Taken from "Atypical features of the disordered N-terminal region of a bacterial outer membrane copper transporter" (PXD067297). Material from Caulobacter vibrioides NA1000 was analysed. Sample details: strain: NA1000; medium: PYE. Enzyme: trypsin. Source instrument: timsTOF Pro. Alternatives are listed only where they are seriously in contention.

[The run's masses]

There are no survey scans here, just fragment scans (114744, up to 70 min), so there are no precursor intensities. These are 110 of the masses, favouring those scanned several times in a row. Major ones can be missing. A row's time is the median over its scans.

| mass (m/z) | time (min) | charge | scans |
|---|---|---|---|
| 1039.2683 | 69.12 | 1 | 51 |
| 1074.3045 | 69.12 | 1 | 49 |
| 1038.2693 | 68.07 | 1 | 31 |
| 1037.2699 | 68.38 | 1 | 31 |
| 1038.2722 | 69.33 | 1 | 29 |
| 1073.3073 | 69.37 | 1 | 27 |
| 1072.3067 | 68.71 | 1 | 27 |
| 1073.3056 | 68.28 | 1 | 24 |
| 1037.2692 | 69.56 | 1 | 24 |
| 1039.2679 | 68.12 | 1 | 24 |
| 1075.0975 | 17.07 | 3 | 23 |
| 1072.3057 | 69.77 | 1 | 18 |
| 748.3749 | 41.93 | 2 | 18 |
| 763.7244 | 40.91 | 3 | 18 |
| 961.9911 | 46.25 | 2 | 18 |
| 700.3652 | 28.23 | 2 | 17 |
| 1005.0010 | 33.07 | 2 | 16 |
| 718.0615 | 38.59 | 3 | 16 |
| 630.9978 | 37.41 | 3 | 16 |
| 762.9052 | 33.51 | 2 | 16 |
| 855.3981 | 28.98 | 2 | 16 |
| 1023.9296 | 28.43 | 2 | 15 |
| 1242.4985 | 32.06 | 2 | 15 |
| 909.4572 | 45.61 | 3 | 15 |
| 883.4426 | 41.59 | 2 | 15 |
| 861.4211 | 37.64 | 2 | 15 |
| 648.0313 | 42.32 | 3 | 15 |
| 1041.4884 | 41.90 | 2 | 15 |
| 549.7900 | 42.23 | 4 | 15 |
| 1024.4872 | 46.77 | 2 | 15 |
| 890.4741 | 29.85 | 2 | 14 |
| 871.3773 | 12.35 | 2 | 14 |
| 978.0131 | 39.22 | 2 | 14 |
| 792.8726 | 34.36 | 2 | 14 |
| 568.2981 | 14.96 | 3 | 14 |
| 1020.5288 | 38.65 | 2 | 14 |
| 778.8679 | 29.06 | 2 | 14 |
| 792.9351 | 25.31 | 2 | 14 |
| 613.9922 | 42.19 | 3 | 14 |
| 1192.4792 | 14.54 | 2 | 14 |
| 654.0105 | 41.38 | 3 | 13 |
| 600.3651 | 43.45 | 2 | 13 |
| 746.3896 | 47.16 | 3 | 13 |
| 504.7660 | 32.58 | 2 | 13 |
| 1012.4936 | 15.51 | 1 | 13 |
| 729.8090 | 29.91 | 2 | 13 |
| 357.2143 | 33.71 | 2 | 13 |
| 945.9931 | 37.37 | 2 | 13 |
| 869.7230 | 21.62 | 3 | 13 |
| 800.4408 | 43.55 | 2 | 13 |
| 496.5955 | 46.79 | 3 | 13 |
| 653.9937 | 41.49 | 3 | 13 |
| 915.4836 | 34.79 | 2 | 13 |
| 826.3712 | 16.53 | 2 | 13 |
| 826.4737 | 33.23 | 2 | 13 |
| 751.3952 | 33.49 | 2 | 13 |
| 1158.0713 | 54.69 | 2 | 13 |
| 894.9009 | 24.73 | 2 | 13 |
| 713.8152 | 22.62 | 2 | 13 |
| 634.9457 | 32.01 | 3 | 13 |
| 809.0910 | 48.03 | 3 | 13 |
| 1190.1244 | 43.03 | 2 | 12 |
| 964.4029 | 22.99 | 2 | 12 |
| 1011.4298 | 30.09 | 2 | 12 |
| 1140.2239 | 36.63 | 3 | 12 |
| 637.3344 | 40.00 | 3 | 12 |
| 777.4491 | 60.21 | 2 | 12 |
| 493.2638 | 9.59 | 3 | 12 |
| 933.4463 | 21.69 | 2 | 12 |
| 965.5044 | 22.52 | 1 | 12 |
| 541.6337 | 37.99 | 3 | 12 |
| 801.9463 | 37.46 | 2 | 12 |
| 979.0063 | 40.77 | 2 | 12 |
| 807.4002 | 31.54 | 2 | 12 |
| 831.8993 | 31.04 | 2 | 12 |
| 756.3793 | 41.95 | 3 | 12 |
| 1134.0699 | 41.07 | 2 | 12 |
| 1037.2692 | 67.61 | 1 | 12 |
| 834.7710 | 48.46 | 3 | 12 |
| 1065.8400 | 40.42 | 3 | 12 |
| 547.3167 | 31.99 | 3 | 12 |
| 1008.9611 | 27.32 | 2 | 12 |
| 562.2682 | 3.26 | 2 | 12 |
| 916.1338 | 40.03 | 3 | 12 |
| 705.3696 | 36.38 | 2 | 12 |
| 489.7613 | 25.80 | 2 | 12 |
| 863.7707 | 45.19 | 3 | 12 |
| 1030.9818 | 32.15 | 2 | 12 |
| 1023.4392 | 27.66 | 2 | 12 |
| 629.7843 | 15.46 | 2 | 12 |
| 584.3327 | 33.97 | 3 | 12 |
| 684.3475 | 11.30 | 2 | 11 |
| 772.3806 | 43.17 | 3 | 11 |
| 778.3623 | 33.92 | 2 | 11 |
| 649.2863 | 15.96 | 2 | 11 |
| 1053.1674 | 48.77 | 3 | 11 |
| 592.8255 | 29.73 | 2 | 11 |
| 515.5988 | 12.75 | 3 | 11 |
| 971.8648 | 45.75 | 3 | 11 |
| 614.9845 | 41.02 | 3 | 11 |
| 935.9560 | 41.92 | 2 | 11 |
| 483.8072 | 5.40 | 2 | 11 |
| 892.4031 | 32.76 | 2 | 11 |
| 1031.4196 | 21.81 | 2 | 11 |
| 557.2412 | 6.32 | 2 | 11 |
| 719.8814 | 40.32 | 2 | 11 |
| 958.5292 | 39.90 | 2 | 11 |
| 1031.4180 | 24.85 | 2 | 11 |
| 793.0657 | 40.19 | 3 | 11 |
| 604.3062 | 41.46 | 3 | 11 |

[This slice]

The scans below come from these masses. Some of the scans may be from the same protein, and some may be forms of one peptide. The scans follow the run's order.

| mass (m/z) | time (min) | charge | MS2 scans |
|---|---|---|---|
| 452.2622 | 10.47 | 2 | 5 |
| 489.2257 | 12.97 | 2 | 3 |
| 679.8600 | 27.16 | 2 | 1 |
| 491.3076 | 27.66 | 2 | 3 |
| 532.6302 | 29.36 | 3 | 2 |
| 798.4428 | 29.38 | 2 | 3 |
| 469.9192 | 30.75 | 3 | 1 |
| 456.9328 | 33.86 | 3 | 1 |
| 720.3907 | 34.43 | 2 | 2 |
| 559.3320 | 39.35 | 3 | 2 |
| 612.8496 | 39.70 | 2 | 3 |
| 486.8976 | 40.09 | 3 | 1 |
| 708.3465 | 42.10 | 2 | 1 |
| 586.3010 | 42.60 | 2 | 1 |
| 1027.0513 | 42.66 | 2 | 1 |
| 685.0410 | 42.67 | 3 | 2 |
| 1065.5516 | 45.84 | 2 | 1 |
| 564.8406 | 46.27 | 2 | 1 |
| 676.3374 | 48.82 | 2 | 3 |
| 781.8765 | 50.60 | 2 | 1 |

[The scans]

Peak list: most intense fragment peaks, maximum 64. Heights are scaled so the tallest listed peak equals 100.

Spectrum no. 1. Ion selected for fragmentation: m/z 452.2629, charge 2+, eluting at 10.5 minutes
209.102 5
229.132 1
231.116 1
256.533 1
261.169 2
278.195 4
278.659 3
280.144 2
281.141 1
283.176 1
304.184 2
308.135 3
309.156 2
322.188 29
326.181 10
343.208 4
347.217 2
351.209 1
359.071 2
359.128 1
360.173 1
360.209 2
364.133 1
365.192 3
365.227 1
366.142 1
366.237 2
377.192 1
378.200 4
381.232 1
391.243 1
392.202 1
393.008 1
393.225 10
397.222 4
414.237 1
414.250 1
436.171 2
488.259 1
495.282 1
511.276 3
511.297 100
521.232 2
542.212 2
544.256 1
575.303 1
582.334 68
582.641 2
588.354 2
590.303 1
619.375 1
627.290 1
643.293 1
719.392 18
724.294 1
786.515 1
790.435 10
Top candidate: LAHAPAPAR, high
Protein: Pyruvate kinase (CCNA_02130, A0A0H3C915)
What each peak is:
- AH internal, 209.102
- y2-NH3, 229.132
- b3, 322.188
- y3-NH3, 326.181
- y3, 343.208
- a4, 365.227
- AHAP internal, 377.192
- b4, 393.225
- y4-NH3, 397.222
- y4, 414.250
- y5, 511.297
- y6, 582.334
- y7, 719.392
- y8, 790.435

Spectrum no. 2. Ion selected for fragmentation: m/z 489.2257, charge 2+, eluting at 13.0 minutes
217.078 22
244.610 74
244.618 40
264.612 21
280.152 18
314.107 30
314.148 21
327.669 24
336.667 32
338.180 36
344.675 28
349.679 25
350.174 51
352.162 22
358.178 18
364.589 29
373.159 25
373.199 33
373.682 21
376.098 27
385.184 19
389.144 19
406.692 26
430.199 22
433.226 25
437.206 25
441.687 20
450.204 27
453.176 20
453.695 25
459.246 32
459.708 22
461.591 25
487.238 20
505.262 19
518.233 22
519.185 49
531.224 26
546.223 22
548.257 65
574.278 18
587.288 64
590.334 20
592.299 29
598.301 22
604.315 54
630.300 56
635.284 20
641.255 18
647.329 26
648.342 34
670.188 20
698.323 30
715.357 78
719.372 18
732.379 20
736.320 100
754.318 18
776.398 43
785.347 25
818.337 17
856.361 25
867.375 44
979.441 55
Top candidate: no confident match

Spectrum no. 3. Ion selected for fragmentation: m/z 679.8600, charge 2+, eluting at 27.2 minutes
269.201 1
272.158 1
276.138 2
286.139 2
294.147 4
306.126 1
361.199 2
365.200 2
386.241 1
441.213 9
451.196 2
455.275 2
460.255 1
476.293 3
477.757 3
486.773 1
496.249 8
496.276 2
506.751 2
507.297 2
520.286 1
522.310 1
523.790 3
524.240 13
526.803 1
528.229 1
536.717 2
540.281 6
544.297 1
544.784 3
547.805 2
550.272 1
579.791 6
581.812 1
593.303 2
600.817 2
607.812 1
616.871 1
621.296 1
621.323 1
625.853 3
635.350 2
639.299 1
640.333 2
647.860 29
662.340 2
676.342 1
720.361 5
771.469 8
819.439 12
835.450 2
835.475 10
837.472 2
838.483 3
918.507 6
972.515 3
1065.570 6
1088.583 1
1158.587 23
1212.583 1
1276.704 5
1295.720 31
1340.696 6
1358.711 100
Top candidate: TVADHPVVVFM[Oxidation]K, high
Protein: Glutaredoxin (CCNA_02591, A0A0H3CA63)
What each peak is:
- b3, 272.158
- y2-H2O, 276.138
- VAD internal, 286.139
- y2, 294.147
- y6-NH3^2+, 361.199
- y3, 441.213
- y8^2+, 486.773
- a5, 496.249
- b5, 524.240
- y4, 540.281
- y10^2+, 579.791
- a6, 593.303
- b6, 621.296
- p-CH4SO^2+, 647.860
- b7, 720.361
- y7-CH4SO, 771.469
- b8, 819.439
- y7, 835.475
- b9, 918.507
- y8, 972.515
- b10, 1065.570
- y10, 1158.587
- b11, 1212.583
- p, 1358.711

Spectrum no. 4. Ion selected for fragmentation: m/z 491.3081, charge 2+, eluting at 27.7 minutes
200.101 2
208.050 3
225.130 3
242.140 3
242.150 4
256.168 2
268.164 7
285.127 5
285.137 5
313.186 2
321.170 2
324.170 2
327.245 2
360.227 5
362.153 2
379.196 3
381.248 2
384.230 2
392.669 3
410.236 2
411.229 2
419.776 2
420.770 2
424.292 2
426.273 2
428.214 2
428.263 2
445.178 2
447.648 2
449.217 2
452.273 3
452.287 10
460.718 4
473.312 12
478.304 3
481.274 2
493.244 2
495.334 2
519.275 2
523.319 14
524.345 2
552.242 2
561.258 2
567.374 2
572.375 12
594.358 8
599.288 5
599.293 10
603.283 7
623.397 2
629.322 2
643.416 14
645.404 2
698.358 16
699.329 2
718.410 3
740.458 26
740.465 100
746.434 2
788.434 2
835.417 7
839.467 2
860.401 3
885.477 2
Top candidate: LQPAVLAAAK, high
Protein: Histidinol dehydrogenase (hisD, Q9A5V1)
What each peak is:
- b2, 242.150
- LAA internal, 256.168
- PAV internal, 268.164
- y4, 360.227
- PAVL internal, 381.248
- b4, 410.236
- PAVLA internal, 452.287
- y5, 473.312
- y6, 572.375
- y7, 643.416
- y8, 740.465

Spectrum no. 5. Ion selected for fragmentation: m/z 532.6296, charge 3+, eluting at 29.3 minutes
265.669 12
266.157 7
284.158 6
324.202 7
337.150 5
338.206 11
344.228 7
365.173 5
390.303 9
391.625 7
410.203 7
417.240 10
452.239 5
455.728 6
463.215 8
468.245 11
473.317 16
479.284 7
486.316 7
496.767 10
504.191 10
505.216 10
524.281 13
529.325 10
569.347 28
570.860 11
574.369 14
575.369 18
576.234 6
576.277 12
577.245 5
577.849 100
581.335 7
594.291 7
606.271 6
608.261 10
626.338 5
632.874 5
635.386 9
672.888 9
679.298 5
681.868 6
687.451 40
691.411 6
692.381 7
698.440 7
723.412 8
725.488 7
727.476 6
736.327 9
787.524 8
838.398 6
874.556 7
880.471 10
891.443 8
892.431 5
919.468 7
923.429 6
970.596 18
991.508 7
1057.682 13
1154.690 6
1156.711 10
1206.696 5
Top candidate: SEPQPSPSVLTGLKR, fairly high
Protein: Zinc-finger protein (CCNA_01073, A0A0H3C792)
What each peak is:
- y6^2+, 344.228
- PQPS internal, 410.203
- PSPSV internal, 468.245
- y4, 473.317
- y10^2+, 529.325
- y5, 574.369
- y11^2+, 577.849
- PQPSPS internal, 594.291
- b6-H2O, 608.261
- y12-H2O^2+, 632.874
- y6, 687.451
- y9, 970.596
- y11, 1154.690

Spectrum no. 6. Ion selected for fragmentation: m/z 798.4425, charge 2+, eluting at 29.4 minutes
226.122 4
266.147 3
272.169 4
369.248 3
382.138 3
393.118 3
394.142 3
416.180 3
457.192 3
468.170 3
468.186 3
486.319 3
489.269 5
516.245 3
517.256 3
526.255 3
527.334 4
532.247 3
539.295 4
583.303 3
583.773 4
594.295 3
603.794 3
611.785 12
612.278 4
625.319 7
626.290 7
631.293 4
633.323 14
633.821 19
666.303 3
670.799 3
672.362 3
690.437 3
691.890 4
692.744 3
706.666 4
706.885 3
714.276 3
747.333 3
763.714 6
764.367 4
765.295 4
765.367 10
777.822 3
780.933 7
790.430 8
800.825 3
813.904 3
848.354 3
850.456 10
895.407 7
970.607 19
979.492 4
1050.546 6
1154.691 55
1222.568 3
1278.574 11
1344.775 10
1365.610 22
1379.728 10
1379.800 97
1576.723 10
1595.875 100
Top candidate: none found

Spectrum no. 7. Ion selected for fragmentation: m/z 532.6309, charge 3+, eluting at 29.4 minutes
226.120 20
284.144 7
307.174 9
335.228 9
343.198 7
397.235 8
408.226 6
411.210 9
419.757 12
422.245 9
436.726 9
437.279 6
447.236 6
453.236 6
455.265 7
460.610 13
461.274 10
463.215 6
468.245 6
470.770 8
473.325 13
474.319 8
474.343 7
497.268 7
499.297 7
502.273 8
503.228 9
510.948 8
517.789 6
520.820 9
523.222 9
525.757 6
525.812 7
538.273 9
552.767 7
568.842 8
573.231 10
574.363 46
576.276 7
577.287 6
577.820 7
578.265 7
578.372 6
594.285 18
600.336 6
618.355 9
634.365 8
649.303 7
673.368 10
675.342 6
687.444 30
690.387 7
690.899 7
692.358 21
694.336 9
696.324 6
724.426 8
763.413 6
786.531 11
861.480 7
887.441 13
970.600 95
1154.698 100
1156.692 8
Same precursor as scan 5 and at about the same time. Recurring here: scan 5's y4, y5, y6, y9 and y11.
Top candidate: SEPQPSPSVLTGLKR, high
Protein: Zinc-finger protein (CCNA_01073, A0A0H3C792)
What each peak is:
- PQ internal, 226.120
- y6-H2O^2+, 335.228
- y8^2+, 437.279
- PSPSV internal, 468.245
- y4, 473.325
- y11-H2O^2+, 568.842
- y5, 574.363
- PQPSPS internal, 594.285
- y6, 687.444
- y7, 786.531
- y9, 970.600
- y11, 1154.698

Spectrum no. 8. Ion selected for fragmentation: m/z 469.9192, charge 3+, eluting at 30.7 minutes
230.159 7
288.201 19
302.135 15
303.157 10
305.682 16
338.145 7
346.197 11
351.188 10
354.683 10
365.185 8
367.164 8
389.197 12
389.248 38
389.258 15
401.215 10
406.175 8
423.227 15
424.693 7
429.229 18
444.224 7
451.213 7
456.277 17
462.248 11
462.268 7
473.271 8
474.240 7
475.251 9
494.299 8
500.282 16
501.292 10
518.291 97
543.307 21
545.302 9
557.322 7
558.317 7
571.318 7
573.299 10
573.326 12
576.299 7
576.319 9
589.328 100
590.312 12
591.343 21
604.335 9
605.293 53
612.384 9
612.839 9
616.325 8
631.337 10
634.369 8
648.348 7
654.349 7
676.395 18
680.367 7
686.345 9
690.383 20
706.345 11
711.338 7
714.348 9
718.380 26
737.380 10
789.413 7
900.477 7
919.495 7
Top candidate: FDKVDLTAETIR, high
Protein: Histidinol dehydrogenase (hisD, Q9A5V1)
What each peak is:
- y2, 288.201
- TAE internal, 302.135
- y3, 389.248
- b7-H2O^2+, 401.215
- KVDL internal, 456.277
- y4-H2O, 500.282
- y4, 518.291
- y5-H2O, 571.318
- y10^2+, 573.326
- y5, 589.328
- b5, 605.293
- y6, 690.383
- b6, 718.380
- y8-H2O, 900.477

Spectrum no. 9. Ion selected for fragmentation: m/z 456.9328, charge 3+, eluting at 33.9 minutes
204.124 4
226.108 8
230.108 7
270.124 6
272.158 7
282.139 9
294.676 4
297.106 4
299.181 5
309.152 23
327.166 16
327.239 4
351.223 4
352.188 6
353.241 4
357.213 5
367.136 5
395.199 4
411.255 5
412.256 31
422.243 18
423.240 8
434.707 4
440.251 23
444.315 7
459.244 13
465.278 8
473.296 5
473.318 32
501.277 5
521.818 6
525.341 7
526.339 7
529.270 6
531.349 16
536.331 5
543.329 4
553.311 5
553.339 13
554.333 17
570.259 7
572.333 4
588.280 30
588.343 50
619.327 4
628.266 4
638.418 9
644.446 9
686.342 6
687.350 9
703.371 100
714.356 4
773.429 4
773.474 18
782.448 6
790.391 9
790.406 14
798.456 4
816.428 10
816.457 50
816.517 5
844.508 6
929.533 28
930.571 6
Top candidate: PGATLLLDDGKLR, high
Protein: Pyruvate kinase (CCNA_02130, A0A0H3C915)
What each peak is:
- y5^2+, 294.676
- b4-H2O, 309.152
- b4, 327.166
- y6^2+, 352.188
- a5, 412.256
- b5-H2O, 422.243
- b5, 440.251
- y8^2+, 465.278
- y4, 473.318
- y9^2+, 521.818
- a6, 525.341
- b6, 553.339
- y10^2+, 572.333
- y5, 588.343
- y6-NH3, 686.342
- y6, 703.371
- y7-H2O, 798.456
- y7, 816.457
- y8, 929.533

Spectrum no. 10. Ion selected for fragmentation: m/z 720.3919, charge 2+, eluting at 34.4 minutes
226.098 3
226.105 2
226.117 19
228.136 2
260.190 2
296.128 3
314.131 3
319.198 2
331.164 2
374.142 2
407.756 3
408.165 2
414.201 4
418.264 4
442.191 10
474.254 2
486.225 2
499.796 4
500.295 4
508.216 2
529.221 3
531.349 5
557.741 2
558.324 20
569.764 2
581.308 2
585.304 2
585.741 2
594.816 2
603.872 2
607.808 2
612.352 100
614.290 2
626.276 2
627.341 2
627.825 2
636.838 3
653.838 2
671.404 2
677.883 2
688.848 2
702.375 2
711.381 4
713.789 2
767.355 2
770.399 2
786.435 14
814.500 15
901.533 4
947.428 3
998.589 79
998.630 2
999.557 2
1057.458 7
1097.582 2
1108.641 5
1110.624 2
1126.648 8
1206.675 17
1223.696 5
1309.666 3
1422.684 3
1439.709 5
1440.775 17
Compared with scan 5, the neutral mass is about 156.10 Da lighter. Shifted by that mass, divided by the ion's charge: that scan's y5 to 418.264 (y4 here), y6 to 531.349 (y5 here), y9 to 814.500 (y8 here), y11 to 998.589 (y10 here), y11^2+ to 499.796 (y10^2+ here).
Top candidate: SEPQPSPSVLTGLK, high
Protein: Zinc-finger protein (CCNA_01073, A0A0H3C792)
What each peak is:
- PQ internal, 226.117
- b3, 314.131
- y8^2+, 407.756
- y4, 418.264
- b4, 442.191
- y10^2+, 499.796
- y10^2+ isotope, 500.295
- y5, 531.349
- y12^2+, 612.352
- b6, 626.276
- p-H2O^2+, 711.381
- y8, 814.500
- y9, 901.533
- y10, 998.589
- y11-H2O, 1108.641
- y11, 1126.648
- y12-NH3, 1206.675
- y12, 1223.696

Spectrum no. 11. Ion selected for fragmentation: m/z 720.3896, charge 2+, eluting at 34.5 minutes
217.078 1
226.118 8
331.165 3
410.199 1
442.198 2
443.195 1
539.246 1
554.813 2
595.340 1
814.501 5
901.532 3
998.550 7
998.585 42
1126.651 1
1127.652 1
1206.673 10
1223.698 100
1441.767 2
Same precursor as scan 10 and at about the same time. The peaks in common include that scan's b4, y8, y9, y10, y11 and y12.
Top candidate: SEPQPSPSVLTGLK, fairly high
Protein: Zinc-finger protein (CCNA_01073, A0A0H3C792)
What each peak is:
- b2, 217.078
- PQ internal, 226.118
- b4, 442.198
- b5, 539.246
- y11-H2O^2+, 554.813
- y8, 814.501
- y9, 901.532
- y10, 998.585
- y11, 1126.651
- y11 isotope, 1127.652
- y12-NH3, 1206.673
- y12, 1223.698

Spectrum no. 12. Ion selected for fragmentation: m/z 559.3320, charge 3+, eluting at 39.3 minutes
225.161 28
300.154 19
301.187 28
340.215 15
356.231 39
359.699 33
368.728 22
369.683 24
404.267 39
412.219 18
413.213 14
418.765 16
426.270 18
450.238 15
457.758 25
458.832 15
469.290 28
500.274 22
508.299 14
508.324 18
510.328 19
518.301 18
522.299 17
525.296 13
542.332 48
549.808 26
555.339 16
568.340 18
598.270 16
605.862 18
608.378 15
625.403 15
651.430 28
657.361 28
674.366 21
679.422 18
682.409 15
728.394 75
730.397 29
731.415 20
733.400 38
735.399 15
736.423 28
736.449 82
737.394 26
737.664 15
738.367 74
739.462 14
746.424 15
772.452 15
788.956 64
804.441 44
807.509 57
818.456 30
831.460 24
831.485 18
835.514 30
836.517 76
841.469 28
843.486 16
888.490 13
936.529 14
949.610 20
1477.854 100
Top candidate: VVNRPLGVLADLQGPK, high
Protein: Pyruvate kinase (CCNA_02130, A0A0H3C915)
What each peak is:
- LAD internal, 300.154
- y3, 301.187
- b6^2+, 340.215
- b7^2+, 368.728
- y4-NH3, 412.219
- b4, 469.290
- b10^2+, 510.328
- y5-NH3, 525.296
- y5, 542.332
- a6, 651.430
- y6, 657.361
- b6, 679.422
- y13^2+, 682.409
- y7, 728.394
- b7, 736.449
- y15^2+, 788.956
- b8, 835.514
- y8, 841.469
- y14, 1477.854

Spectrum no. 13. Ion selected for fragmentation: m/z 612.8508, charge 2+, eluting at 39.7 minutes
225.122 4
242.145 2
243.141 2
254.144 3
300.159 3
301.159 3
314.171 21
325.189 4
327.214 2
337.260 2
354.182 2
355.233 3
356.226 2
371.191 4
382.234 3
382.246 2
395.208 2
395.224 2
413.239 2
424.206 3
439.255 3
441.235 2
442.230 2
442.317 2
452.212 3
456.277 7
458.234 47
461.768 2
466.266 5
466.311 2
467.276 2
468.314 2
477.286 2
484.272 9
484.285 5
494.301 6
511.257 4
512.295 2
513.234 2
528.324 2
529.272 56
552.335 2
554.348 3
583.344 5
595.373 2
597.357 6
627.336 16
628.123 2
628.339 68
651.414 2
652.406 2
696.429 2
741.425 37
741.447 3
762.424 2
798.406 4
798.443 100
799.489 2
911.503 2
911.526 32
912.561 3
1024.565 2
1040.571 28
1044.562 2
Top candidate: ALELGLVAPGER, high
Protein: Pyruvate kinase (CCNA_02130, A0A0H3C915)
What each peak is:
- b3, 314.171
- VAPG internal, 325.189
- LELG internal, 413.239
- a5, 456.277
- y4, 458.234
- b5-H2O, 466.266
- b5, 484.272
- y5-H2O, 511.257
- y5, 529.272
- b6, 597.357
- y6, 628.339
- b7, 696.429
- y7, 741.425
- y8, 798.443
- y9, 911.526
- y10, 1040.571

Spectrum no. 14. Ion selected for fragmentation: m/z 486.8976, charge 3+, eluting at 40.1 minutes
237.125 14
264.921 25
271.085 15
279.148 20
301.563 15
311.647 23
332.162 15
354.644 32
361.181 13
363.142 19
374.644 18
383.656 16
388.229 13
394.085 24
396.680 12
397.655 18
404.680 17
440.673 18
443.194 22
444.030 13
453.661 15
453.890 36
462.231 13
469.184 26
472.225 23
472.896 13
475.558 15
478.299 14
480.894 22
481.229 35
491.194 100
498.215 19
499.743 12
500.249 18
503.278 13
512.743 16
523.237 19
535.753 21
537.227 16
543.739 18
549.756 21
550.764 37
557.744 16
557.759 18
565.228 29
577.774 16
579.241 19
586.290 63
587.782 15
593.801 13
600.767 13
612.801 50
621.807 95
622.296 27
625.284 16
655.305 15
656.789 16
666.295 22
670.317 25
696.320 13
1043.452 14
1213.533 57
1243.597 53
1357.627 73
Top candidate: TDAATSPALDFIAK, carrying a calcium ion in place of two protons (+37.947 Da) at an undetermined site, very low
Protein: Glutaredoxin (CCNA_02591, A0A0H3CA63), if the peptide is right
What each peak is:
- y4, 478.299
- p-H2O^3+, 480.894
- p-NH3^3+, 481.229
- y9^2+, 500.249
- y10^2+, 550.764
- y11-NH3^2+, 577.774
- y11^2+, 586.290
- y12-H2O^2+, 612.801
- y12^2+, 621.807
- y13-H2O^2+, 670.317
- y13, 1357.627

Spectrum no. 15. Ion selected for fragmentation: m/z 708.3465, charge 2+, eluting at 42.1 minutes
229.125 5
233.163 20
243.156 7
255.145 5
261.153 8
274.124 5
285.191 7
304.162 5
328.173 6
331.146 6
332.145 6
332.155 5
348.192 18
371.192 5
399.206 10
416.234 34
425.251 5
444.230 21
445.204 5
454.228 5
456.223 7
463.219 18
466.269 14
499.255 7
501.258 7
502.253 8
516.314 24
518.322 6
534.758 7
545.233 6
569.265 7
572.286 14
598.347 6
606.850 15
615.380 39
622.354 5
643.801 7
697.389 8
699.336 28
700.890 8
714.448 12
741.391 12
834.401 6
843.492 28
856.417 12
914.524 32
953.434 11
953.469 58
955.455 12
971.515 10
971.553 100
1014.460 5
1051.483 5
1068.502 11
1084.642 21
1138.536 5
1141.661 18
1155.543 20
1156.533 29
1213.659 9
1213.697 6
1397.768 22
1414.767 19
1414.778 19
Top candidate: LFSDPDFQTAFK, high
Protein: Histidinol dehydrogenase (hisD, Q9A5V1)
What each peak is:
- a2, 233.163
- b3, 348.192
- b4-H2O, 445.204
- b4, 463.219
- y4, 466.269
- y9^2+, 534.758
- y10-H2O^2+, 569.265
- p-H2O^2+, 699.336
- y6, 741.391
- y7, 856.417
- y8, 953.469
- b9, 1051.483
- y9, 1068.502
- y10, 1155.543

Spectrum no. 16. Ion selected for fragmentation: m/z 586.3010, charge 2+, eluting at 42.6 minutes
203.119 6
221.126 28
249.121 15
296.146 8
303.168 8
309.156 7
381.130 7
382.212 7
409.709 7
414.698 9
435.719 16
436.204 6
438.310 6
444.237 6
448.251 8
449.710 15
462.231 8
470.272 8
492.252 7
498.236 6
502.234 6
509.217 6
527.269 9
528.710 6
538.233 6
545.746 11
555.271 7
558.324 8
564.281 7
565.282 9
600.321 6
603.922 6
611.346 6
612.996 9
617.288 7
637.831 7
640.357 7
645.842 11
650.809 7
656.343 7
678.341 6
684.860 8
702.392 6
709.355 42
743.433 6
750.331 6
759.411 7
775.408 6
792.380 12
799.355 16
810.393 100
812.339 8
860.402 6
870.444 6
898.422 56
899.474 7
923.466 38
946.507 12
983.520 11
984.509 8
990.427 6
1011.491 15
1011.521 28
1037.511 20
Top candidate: TFLTEQGVIAA and a sodium ion in place of a proton (+21.982 Da), position not fixed by the fragments, fairly high
Protein: Glutaredoxin (CCNA_02591, A0A0H3CA63)
What each peak is:
- a2, 221.126
- b2, 249.121
- y6, 558.324
- y7, 709.355
- y8-H2O, 792.380
- b7, 799.355
- y8, 810.393
- b8, 898.422
- y9, 923.466
- b9, 1011.521

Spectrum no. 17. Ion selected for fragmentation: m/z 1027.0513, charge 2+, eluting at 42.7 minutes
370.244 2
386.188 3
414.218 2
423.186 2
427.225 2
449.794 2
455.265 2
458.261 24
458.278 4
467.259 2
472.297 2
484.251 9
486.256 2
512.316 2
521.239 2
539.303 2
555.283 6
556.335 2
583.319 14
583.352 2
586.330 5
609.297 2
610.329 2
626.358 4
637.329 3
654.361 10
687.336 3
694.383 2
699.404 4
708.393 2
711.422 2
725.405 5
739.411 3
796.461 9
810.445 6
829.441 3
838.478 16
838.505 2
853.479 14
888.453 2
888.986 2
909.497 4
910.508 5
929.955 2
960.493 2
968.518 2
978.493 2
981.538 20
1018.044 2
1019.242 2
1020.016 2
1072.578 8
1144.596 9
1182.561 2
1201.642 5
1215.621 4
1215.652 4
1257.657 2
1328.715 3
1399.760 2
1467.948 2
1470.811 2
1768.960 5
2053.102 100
Top candidate: VGGAQAVAALAYGAGPIQPVDK, high
Protein: Histidinol dehydrogenase (hisD, Q9A5V1)
What each peak is:
- y4, 458.261
- b6, 484.251
- b7, 583.319
- a8, 626.358
- b8-NH3, 637.329
- b8, 654.361
- y6, 699.404
- b9, 725.405
- y7, 796.461
- b10, 838.478
- y8, 853.479
- y21-H2O^2+, 968.518
- y10, 981.538
- p-H2O^2+, 1018.044
- b12, 1072.578
- y11, 1144.596
- y12, 1215.652
- b15, 1257.657
- y13, 1328.715
- y14, 1399.760
- y15, 1470.811
- y18, 1768.960
- p, 2053.102

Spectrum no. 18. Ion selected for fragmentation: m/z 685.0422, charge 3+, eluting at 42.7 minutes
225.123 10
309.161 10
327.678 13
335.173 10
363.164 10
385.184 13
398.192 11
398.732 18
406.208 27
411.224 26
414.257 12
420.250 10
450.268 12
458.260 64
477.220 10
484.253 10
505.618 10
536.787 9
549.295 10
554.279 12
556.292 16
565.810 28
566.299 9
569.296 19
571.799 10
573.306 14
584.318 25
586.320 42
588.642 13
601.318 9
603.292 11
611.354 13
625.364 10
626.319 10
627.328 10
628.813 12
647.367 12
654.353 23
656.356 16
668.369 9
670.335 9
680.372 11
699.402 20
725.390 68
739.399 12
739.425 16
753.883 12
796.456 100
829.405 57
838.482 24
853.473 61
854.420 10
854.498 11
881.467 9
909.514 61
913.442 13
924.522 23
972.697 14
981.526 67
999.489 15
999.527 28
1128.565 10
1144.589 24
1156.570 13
Same neutral mass as scan 17, in a different charge state and at about the same time. The peaks in common include scan 17's b9, b10, y4, y6, y7, y8, y10 and y11.
Top candidate: VGGAQAVAALAYGAGPIQPVDK, high
Protein: Histidinol dehydrogenase (hisD, Q9A5V1)
What each peak is:
- AYGA internal, 363.164
- y7^2+, 398.732
- y4, 458.260
- b6, 484.253
- b7-NH3, 566.299
- y5-NH3, 569.296
- y5, 586.320
- b8, 654.353
- y13-NH3^2+, 656.356
- y6, 699.402
- b9, 725.390
- y7, 796.456
- b10, 838.482
- y8, 853.473
- b11, 909.514
- y9, 924.522
- y10, 981.526
- y11, 1144.589

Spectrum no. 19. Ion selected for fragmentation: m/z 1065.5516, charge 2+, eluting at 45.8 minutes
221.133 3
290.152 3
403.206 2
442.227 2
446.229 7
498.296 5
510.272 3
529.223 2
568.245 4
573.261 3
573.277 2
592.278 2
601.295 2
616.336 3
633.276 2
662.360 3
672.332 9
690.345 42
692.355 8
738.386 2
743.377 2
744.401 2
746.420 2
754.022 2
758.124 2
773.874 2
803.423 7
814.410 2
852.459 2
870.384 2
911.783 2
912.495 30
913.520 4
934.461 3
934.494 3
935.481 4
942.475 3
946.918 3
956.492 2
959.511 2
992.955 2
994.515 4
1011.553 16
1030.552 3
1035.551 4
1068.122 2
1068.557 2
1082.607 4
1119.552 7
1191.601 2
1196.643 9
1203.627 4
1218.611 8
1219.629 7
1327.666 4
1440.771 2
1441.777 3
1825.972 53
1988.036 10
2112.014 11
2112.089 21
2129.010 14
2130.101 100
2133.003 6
Top candidate: AAYPSTVLMNAVPAQVAGVDR, high
Protein: Histidinol dehydrogenase (hisD, Q9A5V1)
What each peak is:
- y4, 446.229
- b6-H2O, 573.261
- y6, 616.336
- b7-H2O, 672.332
- b7, 690.345
- y7, 744.401
- b8, 803.423
- y9, 912.495
- b9, 934.461
- y19^2+, 994.515
- y10, 1011.553
- y11, 1082.607
- b11, 1119.552
- y12, 1196.643
- b12, 1218.611
- y13, 1327.666
- y14, 1440.771
- y14 isotope, 1441.777
- y19, 1988.036
- p, 2130.101

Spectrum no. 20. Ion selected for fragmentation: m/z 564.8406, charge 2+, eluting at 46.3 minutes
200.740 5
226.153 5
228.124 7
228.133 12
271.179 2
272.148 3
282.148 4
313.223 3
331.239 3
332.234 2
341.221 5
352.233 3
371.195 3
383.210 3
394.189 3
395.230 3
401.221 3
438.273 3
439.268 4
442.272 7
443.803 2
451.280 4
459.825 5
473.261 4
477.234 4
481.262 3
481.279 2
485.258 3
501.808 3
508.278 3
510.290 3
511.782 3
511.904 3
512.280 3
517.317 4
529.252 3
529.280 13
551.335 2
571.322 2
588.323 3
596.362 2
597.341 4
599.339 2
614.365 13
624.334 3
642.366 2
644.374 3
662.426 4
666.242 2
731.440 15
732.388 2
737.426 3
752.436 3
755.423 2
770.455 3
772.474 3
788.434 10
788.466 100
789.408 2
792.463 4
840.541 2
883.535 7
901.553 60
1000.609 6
Top candidate: GAVIGTLWAIK, high
Protein: Zinc-finger protein (CCNA_01073, A0A0H3C792)
What each peak is:
- b3, 228.133
- y3-H2O, 313.223
- y3, 331.239
- b4, 341.221
- TLW-H2O internal, 383.210
- TLW internal, 401.221
- y8-H2O^2+, 442.272
- y8^2+, 451.280
- b6-H2O, 481.279
- y4, 517.317
- y6, 731.440
- y7-H2O, 770.455
- y7, 788.466
- y8-H2O, 883.535
- y8, 901.553
- y9, 1000.609

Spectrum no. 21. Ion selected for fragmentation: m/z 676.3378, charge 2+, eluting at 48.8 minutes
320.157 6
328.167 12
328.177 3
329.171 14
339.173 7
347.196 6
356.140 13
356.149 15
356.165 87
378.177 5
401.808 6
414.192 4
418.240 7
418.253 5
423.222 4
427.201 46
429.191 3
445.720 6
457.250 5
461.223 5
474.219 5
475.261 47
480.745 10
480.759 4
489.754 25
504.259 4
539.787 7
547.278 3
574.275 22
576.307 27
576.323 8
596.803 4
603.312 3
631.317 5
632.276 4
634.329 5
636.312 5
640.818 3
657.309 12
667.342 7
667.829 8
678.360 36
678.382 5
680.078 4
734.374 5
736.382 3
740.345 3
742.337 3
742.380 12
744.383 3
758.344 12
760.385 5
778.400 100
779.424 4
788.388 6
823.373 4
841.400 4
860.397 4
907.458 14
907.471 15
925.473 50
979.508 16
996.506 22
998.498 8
Top candidate: C[Pyro-carbamidomethyl]LVAFTTTGATAR, medium
Protein: Pyruvate kinase (CCNA_02130, A0A0H3C915), if the peptide is right
What each peak is:
- AFT internal, 320.157
- a3, 328.167
- b3, 356.165
- y4, 418.240
- b4, 427.201
- y5-H2O, 457.250
- y5, 475.261
- y10-H2O^2+, 489.754
- y11-NH3^2+, 539.787
- b5, 574.275
- y6, 576.307
- b6-H2O, 657.309
- p-NH3^2+, 667.829
- b7-H2O, 758.344
- y8-H2O, 760.385
- y8, 778.400
- y9-H2O, 907.458
- y9, 925.473
- y10, 996.506

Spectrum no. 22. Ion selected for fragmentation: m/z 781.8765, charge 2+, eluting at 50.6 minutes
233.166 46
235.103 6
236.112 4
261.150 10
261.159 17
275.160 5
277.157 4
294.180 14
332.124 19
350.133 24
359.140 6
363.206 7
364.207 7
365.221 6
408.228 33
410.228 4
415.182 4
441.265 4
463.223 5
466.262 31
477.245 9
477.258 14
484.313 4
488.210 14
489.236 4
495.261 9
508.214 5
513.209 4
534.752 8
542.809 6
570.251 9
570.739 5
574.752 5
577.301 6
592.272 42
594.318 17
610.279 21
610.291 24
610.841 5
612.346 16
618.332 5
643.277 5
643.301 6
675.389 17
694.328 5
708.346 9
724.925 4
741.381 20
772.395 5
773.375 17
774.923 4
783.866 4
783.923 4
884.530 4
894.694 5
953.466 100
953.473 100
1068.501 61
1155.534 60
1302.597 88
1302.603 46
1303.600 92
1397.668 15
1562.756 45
Relative to scan 15, the neutral mass is about 147.06 Da heavier. Recurring here: that scan's y4, y8, y9, y9^2+ and y10. Shifted by that mass: scan 15's b3 to 495.261 (b4 here), b4 to 610.291 (b5 here).
Top candidate: FLFSDPDFQTAFK, high
Protein: Histidinol dehydrogenase (hisD, Q9A5V1)
What each peak is:
- a2, 233.166
- b2, 261.159
- y2-NH3, 277.157
- y2, 294.180
- FSD-H2O internal, 332.124
- FSD internal, 350.133
- y3, 365.221
- b3, 408.228
- y4, 466.262
- y8^2+, 477.245
- b4, 495.261
- y9^2+, 534.752
- y5-NH3, 577.301
- b5-H2O, 592.272
- y5, 594.318
- b5, 610.291
- y12^2+, 708.346
- p-NH3^2+, 773.375
- y8, 953.473
- y9, 1068.501
- y10, 1155.534
- y11, 1302.603
- y12-H2O, 1397.668
- p, 1562.756

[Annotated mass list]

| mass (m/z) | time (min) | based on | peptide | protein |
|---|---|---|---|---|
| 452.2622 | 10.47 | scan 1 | LAHAPAPAR | Pyruvate kinase (A0A0H3C915) |
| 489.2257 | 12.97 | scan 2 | not assigned | - |
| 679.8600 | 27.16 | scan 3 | TVADHPVVVFM[Oxidation]K | Glutaredoxin (A0A0H3CA63) |
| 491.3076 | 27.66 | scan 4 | LQPAVLAAAK | hisD |
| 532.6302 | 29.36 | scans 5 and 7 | SEPQPSPSVLTGLKR | Zinc-finger protein (A0A0H3C792) |
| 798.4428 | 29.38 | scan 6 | not assigned | - |
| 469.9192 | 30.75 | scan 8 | FDKVDLTAETIR | hisD |
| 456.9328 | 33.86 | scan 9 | PGATLLLDDGKLR | Pyruvate kinase (A0A0H3C915) |
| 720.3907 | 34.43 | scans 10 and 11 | SEPQPSPSVLTGLK | Zinc-finger protein (A0A0H3C792) |
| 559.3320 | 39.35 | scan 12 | VVNRPLGVLADLQGPK | Pyruvate kinase (A0A0H3C915) |
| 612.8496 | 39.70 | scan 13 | ALELGLVAPGER | Pyruvate kinase (A0A0H3C915) |
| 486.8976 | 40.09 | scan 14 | TDAATSPALDFIAK, carrying a calcium ion in place of two protons (+37.947 Da) at an undetermined site (only a guess) | Glutaredoxin (A0A0H3CA63), if the peptide is right |
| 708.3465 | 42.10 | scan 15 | LFSDPDFQTAFK | hisD |
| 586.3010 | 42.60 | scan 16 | TFLTEQGVIAA and a sodium ion in place of a proton (+21.982 Da), position not fixed by the fragments | Glutaredoxin (A0A0H3CA63) |
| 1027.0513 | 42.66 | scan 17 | VGGAQAVAALAYGAGPIQPVDK | hisD |
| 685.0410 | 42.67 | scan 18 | VGGAQAVAALAYGAGPIQPVDK | hisD |
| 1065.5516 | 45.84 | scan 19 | AAYPSTVLMNAVPAQVAGVDR | hisD |
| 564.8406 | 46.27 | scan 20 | GAVIGTLWAIK | Zinc-finger protein (A0A0H3C792) |
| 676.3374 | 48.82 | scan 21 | C[Pyro-carbamidomethyl]LVAFTTTGATAR (uncertain) | Pyruvate kinase (A0A0H3C915), if the peptide is right |
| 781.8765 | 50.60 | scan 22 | FLFSDPDFQTAFK | hisD |

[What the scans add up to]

- Scans 1, 9, 12 and 13: 4 peptides of Pyruvate kinase (CCNA_02130, A0A0H3C915). These scans cover residues 59-74, 120-132, 435-446 and 466-474 of its 476 residues. Scan 21 may belong here too.
- Scans 3 and 16: 2 peptides of Glutaredoxin (CCNA_02591, A0A0H3CA63). These scans cover residues 16-27 and 103-113 of its 113 residues. Scan 14 may belong here too.
- Scans 4, 8, 15, 17, 18, 19 and 22: 6 peptides of Histidinol dehydrogenase (hisD, Q9A5V1). These scans cover residues 4-16, 55-66, 135-155, 165-174 and 184-205 of its 428 residues.
- Scans 5, 7, 10, 11 and 20: 3 peptides of Zinc-finger protein (CCNA_01073, A0A0H3C792). These scans cover residues 5-19 and 111-121 of its 130 residues.